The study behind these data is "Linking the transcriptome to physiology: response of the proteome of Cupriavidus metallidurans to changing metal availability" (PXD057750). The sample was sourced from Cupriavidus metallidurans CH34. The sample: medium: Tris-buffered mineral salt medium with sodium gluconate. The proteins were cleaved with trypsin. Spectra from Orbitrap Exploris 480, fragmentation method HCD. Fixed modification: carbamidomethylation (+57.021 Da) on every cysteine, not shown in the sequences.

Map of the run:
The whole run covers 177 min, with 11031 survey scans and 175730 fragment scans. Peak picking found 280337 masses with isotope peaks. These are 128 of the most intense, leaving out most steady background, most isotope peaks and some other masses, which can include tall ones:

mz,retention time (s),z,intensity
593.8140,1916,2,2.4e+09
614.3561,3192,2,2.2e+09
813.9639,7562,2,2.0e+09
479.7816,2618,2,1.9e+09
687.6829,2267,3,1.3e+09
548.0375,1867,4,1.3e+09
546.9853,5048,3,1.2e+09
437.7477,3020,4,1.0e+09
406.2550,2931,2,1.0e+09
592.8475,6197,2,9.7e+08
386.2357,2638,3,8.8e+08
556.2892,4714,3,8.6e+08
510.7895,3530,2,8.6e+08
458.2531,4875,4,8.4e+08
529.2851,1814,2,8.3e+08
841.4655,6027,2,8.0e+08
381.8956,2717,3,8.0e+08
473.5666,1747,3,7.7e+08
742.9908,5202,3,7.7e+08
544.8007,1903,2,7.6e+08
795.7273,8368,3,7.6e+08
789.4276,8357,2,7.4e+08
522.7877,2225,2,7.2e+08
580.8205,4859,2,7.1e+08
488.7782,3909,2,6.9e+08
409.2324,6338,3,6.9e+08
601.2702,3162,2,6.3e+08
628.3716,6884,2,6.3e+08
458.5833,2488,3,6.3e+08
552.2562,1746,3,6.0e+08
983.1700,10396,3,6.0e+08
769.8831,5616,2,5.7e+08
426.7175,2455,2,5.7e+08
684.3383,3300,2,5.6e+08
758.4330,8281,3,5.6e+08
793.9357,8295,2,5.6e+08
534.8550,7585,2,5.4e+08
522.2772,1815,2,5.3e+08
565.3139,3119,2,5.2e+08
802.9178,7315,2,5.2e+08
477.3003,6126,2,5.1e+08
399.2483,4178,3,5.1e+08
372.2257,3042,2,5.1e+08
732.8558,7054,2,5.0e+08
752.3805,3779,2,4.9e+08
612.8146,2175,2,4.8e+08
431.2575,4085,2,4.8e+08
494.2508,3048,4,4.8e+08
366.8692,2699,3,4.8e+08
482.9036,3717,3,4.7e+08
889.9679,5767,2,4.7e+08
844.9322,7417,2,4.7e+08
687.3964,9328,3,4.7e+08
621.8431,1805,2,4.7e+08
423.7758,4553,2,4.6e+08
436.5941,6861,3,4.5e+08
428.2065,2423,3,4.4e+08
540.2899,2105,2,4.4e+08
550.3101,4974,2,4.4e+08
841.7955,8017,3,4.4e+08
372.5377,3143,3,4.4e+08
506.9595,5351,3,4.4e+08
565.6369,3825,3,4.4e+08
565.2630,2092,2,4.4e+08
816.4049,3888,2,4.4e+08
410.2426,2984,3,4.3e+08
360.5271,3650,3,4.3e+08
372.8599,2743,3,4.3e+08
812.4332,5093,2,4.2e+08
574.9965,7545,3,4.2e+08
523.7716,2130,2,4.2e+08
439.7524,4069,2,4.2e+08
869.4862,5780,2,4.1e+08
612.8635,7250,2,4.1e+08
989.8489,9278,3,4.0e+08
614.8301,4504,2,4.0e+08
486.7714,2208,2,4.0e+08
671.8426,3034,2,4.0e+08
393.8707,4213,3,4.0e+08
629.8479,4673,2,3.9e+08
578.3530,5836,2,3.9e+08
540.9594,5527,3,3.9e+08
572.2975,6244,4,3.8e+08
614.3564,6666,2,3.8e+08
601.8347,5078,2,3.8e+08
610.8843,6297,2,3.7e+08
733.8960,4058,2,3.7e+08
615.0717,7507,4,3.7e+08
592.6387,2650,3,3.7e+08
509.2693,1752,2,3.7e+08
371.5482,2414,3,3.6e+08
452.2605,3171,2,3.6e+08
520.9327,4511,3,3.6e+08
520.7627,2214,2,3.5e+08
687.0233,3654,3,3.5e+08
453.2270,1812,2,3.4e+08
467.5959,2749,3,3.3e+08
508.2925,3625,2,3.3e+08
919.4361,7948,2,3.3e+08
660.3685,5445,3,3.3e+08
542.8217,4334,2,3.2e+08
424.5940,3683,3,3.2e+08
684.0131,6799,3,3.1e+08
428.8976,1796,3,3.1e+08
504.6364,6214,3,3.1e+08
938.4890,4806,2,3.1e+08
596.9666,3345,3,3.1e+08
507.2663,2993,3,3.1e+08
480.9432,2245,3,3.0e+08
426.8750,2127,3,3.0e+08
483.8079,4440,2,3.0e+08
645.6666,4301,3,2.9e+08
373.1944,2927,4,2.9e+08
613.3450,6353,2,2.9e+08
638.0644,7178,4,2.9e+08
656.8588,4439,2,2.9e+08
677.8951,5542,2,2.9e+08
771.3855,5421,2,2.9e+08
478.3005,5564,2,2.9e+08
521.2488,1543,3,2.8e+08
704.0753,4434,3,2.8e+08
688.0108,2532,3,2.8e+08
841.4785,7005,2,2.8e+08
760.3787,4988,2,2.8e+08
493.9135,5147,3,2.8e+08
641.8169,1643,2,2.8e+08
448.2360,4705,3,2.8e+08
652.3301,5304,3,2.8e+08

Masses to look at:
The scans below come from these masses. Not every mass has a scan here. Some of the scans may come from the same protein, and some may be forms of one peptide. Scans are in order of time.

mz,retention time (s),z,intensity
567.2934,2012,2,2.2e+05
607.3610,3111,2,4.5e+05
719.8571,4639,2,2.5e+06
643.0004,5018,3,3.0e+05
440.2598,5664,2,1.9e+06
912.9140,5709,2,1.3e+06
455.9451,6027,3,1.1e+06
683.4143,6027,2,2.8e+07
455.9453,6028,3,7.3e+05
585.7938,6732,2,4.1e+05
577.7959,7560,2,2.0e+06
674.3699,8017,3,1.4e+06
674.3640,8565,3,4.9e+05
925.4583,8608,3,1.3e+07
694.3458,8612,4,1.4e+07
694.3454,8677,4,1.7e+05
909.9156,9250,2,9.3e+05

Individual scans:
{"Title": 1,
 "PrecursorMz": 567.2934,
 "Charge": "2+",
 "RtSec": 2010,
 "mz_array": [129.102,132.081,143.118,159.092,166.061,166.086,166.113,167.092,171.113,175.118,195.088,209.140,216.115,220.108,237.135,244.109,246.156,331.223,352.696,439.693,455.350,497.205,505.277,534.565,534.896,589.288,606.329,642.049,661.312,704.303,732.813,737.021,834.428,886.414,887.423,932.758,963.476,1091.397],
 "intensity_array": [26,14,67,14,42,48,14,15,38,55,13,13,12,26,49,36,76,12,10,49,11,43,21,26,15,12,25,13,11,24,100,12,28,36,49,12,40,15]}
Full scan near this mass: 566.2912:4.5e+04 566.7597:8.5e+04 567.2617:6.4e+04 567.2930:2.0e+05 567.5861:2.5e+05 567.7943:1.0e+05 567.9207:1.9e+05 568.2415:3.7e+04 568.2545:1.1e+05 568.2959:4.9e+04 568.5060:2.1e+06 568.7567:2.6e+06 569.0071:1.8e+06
Fragment assignments: 246.16 y2, 143.12 a2, 175.12 y1, 963.48 y9, 171.11 b2, 834.43 y8, 606.33 y6, 505.28 y5, 589.29 y6-NH3
Putative peptide: AVEDLTASTAR
Probability correct: 0.99

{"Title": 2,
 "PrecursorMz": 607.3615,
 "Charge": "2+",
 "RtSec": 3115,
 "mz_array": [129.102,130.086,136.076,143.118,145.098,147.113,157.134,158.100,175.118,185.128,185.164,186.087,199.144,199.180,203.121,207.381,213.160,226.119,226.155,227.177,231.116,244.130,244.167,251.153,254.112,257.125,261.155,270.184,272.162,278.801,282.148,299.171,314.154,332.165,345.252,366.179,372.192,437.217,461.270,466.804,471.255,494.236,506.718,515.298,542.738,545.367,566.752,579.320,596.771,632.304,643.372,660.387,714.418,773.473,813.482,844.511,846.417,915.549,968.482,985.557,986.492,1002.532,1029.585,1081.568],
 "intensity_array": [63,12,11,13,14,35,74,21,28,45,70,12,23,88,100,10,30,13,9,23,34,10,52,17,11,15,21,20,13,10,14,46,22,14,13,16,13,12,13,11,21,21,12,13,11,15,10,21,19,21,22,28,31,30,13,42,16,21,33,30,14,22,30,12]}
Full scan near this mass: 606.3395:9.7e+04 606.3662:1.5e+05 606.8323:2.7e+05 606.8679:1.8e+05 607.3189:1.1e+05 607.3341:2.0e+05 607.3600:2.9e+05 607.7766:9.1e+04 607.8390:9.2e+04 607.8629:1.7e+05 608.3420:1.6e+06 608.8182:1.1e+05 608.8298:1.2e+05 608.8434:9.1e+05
Fragment assignments: none made
Putative peptide: no confident match

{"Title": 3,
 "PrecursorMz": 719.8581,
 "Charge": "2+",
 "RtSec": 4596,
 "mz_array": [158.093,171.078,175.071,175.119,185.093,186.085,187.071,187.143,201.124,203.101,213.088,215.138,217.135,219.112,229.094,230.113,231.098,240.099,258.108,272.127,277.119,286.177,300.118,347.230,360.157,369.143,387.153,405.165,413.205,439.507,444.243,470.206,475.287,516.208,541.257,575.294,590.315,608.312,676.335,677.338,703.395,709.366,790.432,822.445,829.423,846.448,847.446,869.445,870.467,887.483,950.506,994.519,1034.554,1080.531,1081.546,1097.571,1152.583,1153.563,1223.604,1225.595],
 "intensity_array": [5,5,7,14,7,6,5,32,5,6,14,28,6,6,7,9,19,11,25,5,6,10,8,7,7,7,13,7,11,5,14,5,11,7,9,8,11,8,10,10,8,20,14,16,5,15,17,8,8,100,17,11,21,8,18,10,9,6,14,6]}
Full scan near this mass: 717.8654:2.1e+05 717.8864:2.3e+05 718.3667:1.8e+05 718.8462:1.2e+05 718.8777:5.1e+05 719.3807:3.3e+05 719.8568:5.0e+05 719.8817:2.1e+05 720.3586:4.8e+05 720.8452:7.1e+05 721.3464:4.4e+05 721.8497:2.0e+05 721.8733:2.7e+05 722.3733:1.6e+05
Fragment assignments: 887.48 y8, 258.11 b3-H2O, 1034.55 y9, 790.43 y7, 444.24 y8^2, 387.15 b4-H2O, 475.29 y4, 590.32 y5, 413.21 internal PSLD, 676.34 y12^2, 703.40 y6, 870.47 y8-NH3, 347.23 y3, 175.07 b2, 405.17 b4
Putative peptide: SSTEFPSLDQSLK
Probability correct: 0.99
Apparently also in the isolation window: NNDFQLTAGASFR [z=2] - 175.12 y1, 229.09 b2, 608.31 y6, 709.37 y7, 822.45 y8, 950.51 y9, 1097.57 y10

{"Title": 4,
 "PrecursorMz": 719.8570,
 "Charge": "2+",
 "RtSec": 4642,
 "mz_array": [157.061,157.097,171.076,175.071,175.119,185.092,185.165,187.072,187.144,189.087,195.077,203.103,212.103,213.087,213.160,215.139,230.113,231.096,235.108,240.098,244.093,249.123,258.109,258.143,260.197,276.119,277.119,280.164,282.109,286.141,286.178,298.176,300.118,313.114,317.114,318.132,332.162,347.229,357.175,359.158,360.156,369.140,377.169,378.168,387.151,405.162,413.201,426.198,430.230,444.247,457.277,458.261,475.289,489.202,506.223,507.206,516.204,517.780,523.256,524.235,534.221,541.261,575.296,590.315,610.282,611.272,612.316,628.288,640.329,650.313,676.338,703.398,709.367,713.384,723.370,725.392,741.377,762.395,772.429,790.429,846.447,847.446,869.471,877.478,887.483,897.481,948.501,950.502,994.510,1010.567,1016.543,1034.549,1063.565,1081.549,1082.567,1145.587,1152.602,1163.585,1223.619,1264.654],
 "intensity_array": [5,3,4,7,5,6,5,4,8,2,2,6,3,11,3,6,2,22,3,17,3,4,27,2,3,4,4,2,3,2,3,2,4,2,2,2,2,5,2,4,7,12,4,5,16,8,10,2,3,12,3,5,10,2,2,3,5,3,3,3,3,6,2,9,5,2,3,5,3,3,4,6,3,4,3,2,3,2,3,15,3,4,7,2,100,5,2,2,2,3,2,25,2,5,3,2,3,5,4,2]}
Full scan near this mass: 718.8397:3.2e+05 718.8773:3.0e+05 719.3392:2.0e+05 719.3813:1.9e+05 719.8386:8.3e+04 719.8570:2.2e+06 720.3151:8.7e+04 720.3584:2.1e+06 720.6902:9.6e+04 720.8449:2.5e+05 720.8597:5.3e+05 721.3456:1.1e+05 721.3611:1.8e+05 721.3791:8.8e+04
Same precursor as scan 3. Recurring here: that scan's y4, y5, y6, y7, y8, y8^2, y9 and y12^2.
Fragment assignments: 887.48 y8, 258.11 b3-H2O, 1034.55 y9, 231.10 internal TE, 387.15 b4-H2O, 790.43 y7, 444.25 y8^2, 213.09 internal TE-H2O, 475.29 y4, 413.20 internal PSLD, 590.32 y5, 405.16 b4, 360.16 internal TEF-H2O, 869.47 y8-H2O, 175.07 b2, 185.09 internal PS, 203.10 internal TE-CO, 541.26 internal PSLDQ, 703.40 y6, 347.23 y3, 1163.59 y10, 378.17 internal TEF, 458.26 y4-NH3, 157.06 b2-H2O, 277.12 internal EF, 300.12 internal STE-H2O, 676.34 y12^2, 249.12 internal EF-CO, 276.12 b3, 171.08 internal ST-H2O, 377.17 a4, 772.43 y7-H2O, 457.28 y4-H2O, 260.20 y2, 244.09 internal DQ, 157.10 internal PS-CO, 517.78 y9^2, 534.22 b5-H2O, 318.13 internal STE, 1264.65 y11, 1145.59 y10-H2O, 357.18 internal LDQ, 1016.54 y9-H2O, 332.16 internal FPS, 298.18 internal PSL, 280.16 internal PSL-H2O, 189.09 internal ST
Putative peptide: SSTEFPSLDQSLK
Probability correct: 0.99

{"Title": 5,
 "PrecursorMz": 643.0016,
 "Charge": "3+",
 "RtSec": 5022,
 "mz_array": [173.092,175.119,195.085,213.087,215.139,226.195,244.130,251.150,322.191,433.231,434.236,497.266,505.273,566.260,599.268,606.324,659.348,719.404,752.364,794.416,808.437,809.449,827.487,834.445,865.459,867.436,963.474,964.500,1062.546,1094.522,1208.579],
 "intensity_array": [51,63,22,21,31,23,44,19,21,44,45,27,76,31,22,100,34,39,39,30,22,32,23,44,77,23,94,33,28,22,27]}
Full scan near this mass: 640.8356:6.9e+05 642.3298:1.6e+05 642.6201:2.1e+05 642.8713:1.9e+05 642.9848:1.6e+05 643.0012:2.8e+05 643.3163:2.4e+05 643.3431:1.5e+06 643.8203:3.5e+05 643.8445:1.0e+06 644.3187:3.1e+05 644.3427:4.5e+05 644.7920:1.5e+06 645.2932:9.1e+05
Relative to scan 1, the neutral mass is about 793.41 Da heavier. Recurring here: that scan's y1, y5, y6 and y9.
Fragment assignments: 606.32 y6, 963.47 y9, 865.46 b8, 505.27 y5, 175.12 y1, 173.09 internal TA, 434.24 y4, 433.23 b8^2, 719.40 y7, 215.14 internal LT, 794.42 b7, 1062.55 y10, 251.15 b2
Putative peptide: LHSQLTNAVEDLTASTAR
Probability correct: 0.99

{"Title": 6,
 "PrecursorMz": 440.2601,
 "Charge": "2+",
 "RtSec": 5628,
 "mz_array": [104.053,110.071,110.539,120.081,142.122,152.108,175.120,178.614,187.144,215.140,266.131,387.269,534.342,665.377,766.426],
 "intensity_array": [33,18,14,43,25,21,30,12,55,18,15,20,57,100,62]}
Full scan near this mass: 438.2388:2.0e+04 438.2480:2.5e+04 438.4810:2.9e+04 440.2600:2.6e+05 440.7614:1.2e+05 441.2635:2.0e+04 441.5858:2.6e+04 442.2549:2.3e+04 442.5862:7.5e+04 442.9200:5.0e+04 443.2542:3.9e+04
Fragment assignments: 665.38 y5, 766.43 y6, 534.34 y4, 187.14 a2, 120.08 immonium F, 104.05 immonium M, 175.12 y1, 387.27 y3, 215.14 b2
Putative peptide: LTMFVLR
Probability correct: 0.99

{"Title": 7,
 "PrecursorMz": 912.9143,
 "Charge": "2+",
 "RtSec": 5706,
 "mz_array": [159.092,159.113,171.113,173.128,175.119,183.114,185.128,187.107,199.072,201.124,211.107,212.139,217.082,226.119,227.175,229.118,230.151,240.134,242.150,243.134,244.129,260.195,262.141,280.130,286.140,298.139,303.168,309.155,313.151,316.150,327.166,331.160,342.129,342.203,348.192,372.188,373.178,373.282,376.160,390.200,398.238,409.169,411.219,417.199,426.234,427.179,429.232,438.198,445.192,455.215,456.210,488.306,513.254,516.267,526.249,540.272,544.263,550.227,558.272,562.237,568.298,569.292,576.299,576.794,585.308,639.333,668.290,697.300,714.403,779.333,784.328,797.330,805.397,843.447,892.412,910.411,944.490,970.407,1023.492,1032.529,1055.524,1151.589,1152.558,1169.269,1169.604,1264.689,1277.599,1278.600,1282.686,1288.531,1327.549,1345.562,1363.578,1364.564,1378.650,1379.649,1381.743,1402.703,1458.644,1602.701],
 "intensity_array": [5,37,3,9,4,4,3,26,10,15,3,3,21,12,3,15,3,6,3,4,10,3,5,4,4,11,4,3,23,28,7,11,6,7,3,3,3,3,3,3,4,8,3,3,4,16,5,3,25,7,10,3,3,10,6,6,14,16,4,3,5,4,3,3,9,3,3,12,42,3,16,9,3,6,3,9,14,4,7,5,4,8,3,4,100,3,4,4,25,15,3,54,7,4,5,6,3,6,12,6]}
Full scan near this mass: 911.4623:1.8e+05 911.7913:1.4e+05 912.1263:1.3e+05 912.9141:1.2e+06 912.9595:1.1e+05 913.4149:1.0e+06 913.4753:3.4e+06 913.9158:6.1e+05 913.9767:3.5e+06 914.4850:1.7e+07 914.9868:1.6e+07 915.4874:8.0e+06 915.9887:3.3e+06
Fragment assignments: none made
Putative peptide: none found
A peptide near this m/z would explain some peaks: EVSEVLPQTEPEDLIK [z=2] - 229.12 b2, 260.20 y2, 316.15 b3, 373.28 y3, 445.19 b4, 488.31 y4, 544.26 b5, 714.40 y6, 843.45 y7, 944.49 y8, 1169.60 y10, 1282.69 y11

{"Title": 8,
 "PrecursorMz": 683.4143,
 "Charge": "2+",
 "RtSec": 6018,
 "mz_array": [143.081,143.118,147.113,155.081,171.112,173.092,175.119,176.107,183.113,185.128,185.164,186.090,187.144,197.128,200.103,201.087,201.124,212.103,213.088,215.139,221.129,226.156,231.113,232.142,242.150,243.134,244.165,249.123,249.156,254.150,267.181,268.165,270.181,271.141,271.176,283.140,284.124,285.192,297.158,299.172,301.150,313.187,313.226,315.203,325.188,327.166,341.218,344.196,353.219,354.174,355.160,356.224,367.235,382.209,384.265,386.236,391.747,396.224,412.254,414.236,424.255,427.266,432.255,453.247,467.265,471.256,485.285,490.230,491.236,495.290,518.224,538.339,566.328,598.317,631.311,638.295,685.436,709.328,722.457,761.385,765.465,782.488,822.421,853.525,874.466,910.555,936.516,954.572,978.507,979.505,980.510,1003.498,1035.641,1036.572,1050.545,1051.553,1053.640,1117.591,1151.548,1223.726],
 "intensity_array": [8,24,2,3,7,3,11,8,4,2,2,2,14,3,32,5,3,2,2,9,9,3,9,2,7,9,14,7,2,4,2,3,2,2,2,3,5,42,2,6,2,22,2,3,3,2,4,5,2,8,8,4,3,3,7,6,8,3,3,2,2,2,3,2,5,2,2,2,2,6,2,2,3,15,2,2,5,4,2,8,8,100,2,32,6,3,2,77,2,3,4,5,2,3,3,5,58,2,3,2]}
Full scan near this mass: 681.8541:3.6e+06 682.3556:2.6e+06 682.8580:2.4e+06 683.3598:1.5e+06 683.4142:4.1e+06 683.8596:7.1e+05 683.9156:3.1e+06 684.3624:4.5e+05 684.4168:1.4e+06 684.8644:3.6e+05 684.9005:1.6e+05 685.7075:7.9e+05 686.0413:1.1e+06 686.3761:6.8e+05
Fragment assignments: 782.49 y8, 954.57 y10, 1053.64 y11, 285.19 a4, 200.10 b3, 853.53 y9, 143.12 internal GI-CO, 313.19 b4, 175.12 y1, 391.75 y8^2, 765.47 y8-NH3, 143.08 b2, 171.11 internal GI, 242.15 internal AGI, 495.29 b6-H2O, 685.44 y7, 341.22 internal AGIV, 183.11 internal VT-H2O, 173.09 internal TA, 201.12 internal VT, 382.21 internal PGGLG, 325.19 internal PGGL, 283.14 internal APGG, 412.25 b5, 566.33 b7-H2O, 155.08 internal PG, 270.18 internal GIV, 427.27 y9^2, 271.18 y2-NH3, 327.17 internal TAPG, 212.10 internal PGG
Putative peptide: AAGIVTAPGGLGLIR
Probability correct: 0.99

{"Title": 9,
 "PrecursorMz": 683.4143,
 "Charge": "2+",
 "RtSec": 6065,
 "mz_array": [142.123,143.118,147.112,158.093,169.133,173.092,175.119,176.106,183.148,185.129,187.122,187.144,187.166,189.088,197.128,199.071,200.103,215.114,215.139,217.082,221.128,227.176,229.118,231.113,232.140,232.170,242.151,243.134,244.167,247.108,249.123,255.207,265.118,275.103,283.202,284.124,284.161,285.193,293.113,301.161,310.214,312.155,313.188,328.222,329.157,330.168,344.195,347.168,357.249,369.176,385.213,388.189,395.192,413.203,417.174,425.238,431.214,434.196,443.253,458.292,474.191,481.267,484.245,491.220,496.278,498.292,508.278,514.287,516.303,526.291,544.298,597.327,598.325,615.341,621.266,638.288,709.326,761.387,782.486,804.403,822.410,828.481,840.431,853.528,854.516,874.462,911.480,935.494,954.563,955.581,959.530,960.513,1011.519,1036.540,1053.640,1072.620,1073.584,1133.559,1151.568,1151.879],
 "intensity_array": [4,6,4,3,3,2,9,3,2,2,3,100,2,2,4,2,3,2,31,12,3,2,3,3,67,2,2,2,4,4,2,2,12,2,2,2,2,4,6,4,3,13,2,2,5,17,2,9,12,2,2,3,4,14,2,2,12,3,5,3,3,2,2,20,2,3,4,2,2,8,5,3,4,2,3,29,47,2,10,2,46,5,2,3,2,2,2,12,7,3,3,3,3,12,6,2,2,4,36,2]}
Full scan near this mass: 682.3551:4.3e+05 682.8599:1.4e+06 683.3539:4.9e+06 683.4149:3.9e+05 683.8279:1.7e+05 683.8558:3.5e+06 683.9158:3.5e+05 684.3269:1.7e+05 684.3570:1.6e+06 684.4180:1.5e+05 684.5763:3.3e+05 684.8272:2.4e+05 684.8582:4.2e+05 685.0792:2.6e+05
The same precursor as scan 8. Recurring here: that scan's b3, b4, y1, y8, y9, y10 and y11.
Fragment assignments: 782.49 y8, 175.12 y1, 954.56 y10, 1053.64 y11, 285.19 a4, 200.10 b3, 158.09 y1-NH3, 853.53 y9, 313.19 b4
Putative peptide: AAGIVTAPGGLGLIR
Probability correct: 0.90

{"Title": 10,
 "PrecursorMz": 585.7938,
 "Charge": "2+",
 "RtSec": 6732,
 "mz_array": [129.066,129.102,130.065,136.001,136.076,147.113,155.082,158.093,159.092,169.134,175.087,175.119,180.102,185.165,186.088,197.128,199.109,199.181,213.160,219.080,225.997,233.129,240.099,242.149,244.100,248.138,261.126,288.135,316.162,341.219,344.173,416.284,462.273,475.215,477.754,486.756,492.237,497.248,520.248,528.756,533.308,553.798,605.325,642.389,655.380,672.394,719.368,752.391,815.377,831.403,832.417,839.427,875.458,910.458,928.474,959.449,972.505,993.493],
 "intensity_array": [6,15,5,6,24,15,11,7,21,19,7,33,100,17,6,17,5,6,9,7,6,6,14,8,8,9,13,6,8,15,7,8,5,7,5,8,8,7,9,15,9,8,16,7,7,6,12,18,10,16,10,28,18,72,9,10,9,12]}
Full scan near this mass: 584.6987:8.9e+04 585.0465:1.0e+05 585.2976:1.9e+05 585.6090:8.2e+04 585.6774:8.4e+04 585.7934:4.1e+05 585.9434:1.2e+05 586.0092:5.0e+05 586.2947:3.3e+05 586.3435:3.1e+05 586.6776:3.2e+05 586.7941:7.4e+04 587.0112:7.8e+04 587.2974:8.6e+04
Fragment assignments: 910.46 y7, 175.12 y1, 839.43 y6, 159.09 immonium W, 752.39 y5, 197.13 b2-CH4SO, 605.33 y4, 261.13 b2, 993.49 y8-CH4SO, 520.25 y8-H2O^2, 492.24 y3, 158.09 y1-NH3, 475.22 y3-NH3, 344.17 y2-NH3, 233.13 a2
Putative peptide: LM[Oxidation]ASFLMWR
Probability correct: 0.99

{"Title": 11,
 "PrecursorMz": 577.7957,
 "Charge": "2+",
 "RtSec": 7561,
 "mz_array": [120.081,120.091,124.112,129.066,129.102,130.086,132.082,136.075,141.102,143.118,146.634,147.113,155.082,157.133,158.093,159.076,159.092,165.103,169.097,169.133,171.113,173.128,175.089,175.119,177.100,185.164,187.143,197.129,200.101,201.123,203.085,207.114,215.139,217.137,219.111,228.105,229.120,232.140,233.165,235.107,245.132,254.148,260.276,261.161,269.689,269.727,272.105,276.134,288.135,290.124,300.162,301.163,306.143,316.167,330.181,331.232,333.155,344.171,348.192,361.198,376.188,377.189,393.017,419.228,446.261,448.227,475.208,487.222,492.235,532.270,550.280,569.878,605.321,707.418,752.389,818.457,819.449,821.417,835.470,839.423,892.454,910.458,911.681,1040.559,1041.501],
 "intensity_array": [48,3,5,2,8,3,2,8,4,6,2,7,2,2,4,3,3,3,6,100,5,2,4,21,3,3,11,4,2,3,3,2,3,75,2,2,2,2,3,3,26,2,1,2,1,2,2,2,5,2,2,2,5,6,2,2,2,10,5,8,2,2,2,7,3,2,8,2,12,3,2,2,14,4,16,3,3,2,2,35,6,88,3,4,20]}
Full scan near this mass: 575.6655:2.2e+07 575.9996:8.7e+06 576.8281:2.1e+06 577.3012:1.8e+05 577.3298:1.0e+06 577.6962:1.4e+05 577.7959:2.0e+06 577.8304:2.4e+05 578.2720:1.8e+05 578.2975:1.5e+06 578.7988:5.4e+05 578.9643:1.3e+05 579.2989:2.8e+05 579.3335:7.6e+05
Against scan 10, the neutral mass is about 16.00 Da lighter. The peaks in common include that scan's y1, y3, y4, y5, y6 and y7. Shifted by that mass: that scan's b2 to 245.13.
Fragment assignments: 910.46 y7, 217.14 a2, 120.08 immonium F, 839.42 y6, 245.13 b2, 175.12 y1, 1041.50 y8, 752.39 y5, 605.32 y4, 492.24 y3, 344.17 y2-NH3, 361.20 y2, 475.21 y3-NH3, 419.23 internal ASFL, 892.45 y7-H2O, 316.17 b3, 348.19 internal SFL, 288.14 internal ASF-H2O, 306.14 internal ASF, 158.09 y1-NH3, 175.09 internal MA-CO, 235.11 internal SF, 159.08 internal AS, 159.09 immonium W, 233.17 internal FL-CO, 203.09 internal MA, 821.42 y6-H2O, 330.18 internal SFL-H2O, 261.16 internal FL, 207.11 internal SF-CO
Putative peptide: LMASFLMWR
Probability correct: 0.99

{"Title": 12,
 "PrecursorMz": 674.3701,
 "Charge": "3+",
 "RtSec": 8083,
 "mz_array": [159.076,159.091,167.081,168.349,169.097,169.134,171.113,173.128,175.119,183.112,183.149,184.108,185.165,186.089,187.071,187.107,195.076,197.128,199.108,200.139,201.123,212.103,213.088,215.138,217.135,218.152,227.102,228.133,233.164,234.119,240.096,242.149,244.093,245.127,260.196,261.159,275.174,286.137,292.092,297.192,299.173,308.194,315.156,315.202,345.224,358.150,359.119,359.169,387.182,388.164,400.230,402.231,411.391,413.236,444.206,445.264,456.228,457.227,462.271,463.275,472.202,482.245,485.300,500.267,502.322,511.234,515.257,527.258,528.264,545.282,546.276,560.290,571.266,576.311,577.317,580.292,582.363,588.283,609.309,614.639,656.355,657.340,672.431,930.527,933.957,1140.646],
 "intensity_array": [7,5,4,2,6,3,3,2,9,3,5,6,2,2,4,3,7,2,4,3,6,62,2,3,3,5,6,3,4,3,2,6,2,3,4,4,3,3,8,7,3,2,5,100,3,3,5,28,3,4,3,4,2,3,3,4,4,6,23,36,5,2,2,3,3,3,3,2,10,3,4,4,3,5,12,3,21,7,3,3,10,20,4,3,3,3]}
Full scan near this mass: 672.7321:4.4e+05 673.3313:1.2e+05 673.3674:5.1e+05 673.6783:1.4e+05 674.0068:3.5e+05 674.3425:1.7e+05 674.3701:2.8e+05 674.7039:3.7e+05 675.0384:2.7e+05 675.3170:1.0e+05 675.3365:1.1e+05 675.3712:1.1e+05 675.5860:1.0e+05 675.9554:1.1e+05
Fragment assignments: 582.36 y5, 159.08 a2, 359.12 b4, 472.20 b5, 187.07 b2, 444.21 a5, 571.27 b6, 275.17 y2, 485.30 y4
Putative peptide: DADGIVLQLSADIQPPIQK
Probability correct: 0.35
Other candidates: anything else, 0.65

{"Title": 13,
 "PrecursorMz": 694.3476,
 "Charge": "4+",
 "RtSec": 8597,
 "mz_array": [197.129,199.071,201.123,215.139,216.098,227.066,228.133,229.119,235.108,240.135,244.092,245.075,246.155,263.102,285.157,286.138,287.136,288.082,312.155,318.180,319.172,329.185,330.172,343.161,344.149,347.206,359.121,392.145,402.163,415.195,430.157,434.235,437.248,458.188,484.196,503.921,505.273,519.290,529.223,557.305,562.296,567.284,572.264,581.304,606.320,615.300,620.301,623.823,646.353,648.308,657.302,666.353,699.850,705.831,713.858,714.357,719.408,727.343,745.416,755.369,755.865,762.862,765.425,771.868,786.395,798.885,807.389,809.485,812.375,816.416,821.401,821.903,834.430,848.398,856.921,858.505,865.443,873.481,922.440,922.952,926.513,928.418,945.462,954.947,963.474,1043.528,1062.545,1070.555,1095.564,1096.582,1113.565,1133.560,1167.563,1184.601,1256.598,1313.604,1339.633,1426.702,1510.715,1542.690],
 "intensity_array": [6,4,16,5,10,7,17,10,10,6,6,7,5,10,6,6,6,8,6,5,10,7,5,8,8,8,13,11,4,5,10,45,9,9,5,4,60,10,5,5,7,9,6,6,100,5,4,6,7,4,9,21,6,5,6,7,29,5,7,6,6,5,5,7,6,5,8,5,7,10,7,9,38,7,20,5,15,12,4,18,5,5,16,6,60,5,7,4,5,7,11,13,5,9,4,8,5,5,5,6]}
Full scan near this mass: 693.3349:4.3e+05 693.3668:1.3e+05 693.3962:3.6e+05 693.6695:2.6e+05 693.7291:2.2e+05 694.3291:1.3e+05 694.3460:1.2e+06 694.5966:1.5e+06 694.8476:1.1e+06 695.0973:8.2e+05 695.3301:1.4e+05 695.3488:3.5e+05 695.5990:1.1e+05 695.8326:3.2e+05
Against scan 5, the neutral mass is about 847.38 Da heavier. Shared peaks include scan 5's y4, y5, y6, y7, y9 and y10. Moved by the same mass, divided by the ion's charge: that scan's b8^2 to 856.92 (b17^2 here).
Fragment assignments: 606.32 y6, 505.27 y5, 963.47 y9, 434.24 y4, 834.43 y8, 719.41 y7, 856.92 b17^2, 228.13 b3, 201.12 internal VE-CO, 945.46 y9-H2O, 1133.56 y11, 359.12 internal AGDD, 816.42 y8-H2O, 216.10 internal SQ, 229.12 internal VE, 657.30 b13^2, 821.90 b16^2+i, 458.19 b5, 567.28 y11^2, 343.16 b4, 288.08 internal GDD, 347.21 y3, 1313.60 b13, 227.07 internal ED-H2O, 245.08 internal ED, 848.40 b17-NH3^2, 1062.55 y10, 714.36 b14^2+i, 821.40 b16^2, 755.87 b15-NH3^2, 197.13 internal LT-H2O, 755.37 b15-H2O^2, 244.09 internal AGD, 786.40 y15-H2O^2, 287.14 internal TNA, 713.86 b14^2, 285.16 internal NAV, 246.16 y2, 529.22 b6, 615.30 y12-H2O^2, 330.17 y3-NH3, 1167.56 b12-H2O, 1426.70 b14, 215.14 internal LT, 1510.72 b15-NH3, 1256.60 b25-NH3^2, 648.31 b13-H2O^2
Putative peptide: VAGDDAATFLHSQLTNAVEDLTASTAR
Probability correct: 0.99

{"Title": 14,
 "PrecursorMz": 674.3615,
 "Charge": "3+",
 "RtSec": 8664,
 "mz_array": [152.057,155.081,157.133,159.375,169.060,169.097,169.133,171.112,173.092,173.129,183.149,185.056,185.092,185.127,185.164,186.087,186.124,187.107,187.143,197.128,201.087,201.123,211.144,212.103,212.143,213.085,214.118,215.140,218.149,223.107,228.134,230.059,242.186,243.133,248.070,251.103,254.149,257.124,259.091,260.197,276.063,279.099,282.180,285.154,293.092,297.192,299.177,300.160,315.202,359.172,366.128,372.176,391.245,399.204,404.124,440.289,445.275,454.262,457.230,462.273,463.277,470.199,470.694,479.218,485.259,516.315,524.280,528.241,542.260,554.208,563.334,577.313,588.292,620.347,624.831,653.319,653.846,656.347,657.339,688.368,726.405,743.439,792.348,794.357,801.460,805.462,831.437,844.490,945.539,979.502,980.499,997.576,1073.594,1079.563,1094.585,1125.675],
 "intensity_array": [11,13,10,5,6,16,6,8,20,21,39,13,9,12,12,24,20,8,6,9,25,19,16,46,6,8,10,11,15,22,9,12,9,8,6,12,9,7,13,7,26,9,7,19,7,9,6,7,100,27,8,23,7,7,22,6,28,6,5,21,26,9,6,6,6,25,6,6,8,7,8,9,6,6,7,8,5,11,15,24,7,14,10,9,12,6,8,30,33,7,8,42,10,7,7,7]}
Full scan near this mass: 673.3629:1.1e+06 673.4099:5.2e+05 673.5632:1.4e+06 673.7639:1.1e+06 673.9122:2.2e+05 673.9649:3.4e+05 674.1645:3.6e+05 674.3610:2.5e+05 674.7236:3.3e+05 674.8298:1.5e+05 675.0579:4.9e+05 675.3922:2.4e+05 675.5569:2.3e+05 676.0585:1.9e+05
Fragment assignments: none made
Putative peptide: unknown

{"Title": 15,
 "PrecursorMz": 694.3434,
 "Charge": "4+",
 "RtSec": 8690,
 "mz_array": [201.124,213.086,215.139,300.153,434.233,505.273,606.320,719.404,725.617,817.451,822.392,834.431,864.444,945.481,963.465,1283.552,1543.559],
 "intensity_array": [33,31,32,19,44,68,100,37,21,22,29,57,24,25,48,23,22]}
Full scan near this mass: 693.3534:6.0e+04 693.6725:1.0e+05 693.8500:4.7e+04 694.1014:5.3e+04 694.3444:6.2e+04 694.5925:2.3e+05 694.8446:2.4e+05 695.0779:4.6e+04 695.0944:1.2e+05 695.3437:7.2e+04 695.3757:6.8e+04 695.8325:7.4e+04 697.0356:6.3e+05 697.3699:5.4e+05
The same precursor as scan 13, but 2 min later. Shared peaks include scan 13's y4, y5, y6, y7, y8 and y9.
Fragment assignments: 606.32 y6, 505.27 y5, 834.43 y8, 963.47 y9, 434.23 y4, 719.40 y7, 215.14 internal LT, 300.15 internal AVE
Putative peptide: VAGDDAATFLHSQLTNAVEDLTASTAR
Probability correct: 0.60
Other candidates: anything else, 0.40

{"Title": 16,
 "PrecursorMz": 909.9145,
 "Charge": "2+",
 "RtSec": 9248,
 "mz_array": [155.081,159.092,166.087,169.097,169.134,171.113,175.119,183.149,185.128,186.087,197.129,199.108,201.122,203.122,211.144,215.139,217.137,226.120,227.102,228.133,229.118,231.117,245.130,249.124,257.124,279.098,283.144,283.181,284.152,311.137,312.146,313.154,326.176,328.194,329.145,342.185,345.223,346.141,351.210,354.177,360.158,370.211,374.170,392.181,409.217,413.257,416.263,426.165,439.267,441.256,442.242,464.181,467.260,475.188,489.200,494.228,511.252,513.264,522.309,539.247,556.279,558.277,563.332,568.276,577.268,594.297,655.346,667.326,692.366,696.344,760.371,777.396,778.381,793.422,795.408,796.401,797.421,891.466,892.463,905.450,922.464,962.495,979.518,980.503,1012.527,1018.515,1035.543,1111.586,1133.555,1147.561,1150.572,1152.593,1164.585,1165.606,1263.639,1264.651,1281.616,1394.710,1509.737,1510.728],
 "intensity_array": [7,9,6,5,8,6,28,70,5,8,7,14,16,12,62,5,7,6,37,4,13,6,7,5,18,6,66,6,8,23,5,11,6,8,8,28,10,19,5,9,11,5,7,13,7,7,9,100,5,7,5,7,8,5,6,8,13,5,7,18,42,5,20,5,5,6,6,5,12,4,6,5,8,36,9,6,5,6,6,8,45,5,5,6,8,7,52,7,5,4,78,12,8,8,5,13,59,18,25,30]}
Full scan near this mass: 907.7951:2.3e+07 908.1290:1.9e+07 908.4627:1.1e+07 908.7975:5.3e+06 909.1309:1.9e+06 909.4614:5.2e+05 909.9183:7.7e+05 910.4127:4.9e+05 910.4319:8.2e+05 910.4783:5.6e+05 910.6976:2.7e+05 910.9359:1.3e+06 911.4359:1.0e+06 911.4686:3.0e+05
Fragment assignments: none made
Putative peptide: no confident match

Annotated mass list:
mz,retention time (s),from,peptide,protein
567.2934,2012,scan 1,AVEDLTASTAR,gcvT
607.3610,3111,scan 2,unassigned,-
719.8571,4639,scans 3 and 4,SSTEFPSLDQSLK,gcvT
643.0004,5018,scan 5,LHSQLTNAVEDLTASTAR,gcvT
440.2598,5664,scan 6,LTMFVLR,gcvT
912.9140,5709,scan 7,unassigned,-
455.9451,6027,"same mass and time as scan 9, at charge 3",AAGIVTAPGGLGLIR,gcvT
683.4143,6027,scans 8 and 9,AAGIVTAPGGLGLIR,gcvT
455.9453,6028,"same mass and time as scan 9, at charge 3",AAGIVTAPGGLGLIR,gcvT
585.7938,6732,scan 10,LM[Oxidation]ASFLMWR,gcvT
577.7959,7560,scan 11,LMASFLMWR,gcvT
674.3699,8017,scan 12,DADGIVLQLSADIQPPIQK (only a guess),"gcvT, if the peptide is right"
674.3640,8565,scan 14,unassigned,-
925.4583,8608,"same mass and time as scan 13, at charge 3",VAGDDAATFLHSQLTNAVEDLTASTAR,gcvT
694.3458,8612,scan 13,VAGDDAATFLHSQLTNAVEDLTASTAR,gcvT
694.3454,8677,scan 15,VAGDDAATFLHSQLTNAVEDLTASTAR (uncertain),"gcvT, if the peptide is right"
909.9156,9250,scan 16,unassigned,-

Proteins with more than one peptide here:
- Scans 1, 3, 4, 5, 6, 8, 9, 10, 11 and 13: 7 peptides of Glycine cleavage T protein (Aminomethyl transferase) (gcvT, Q1LMB7). These scans cover residues 2-14, 18-59, 70-78 and 99-105 of its 336 residues. Scans 12 and 15 may belong here too.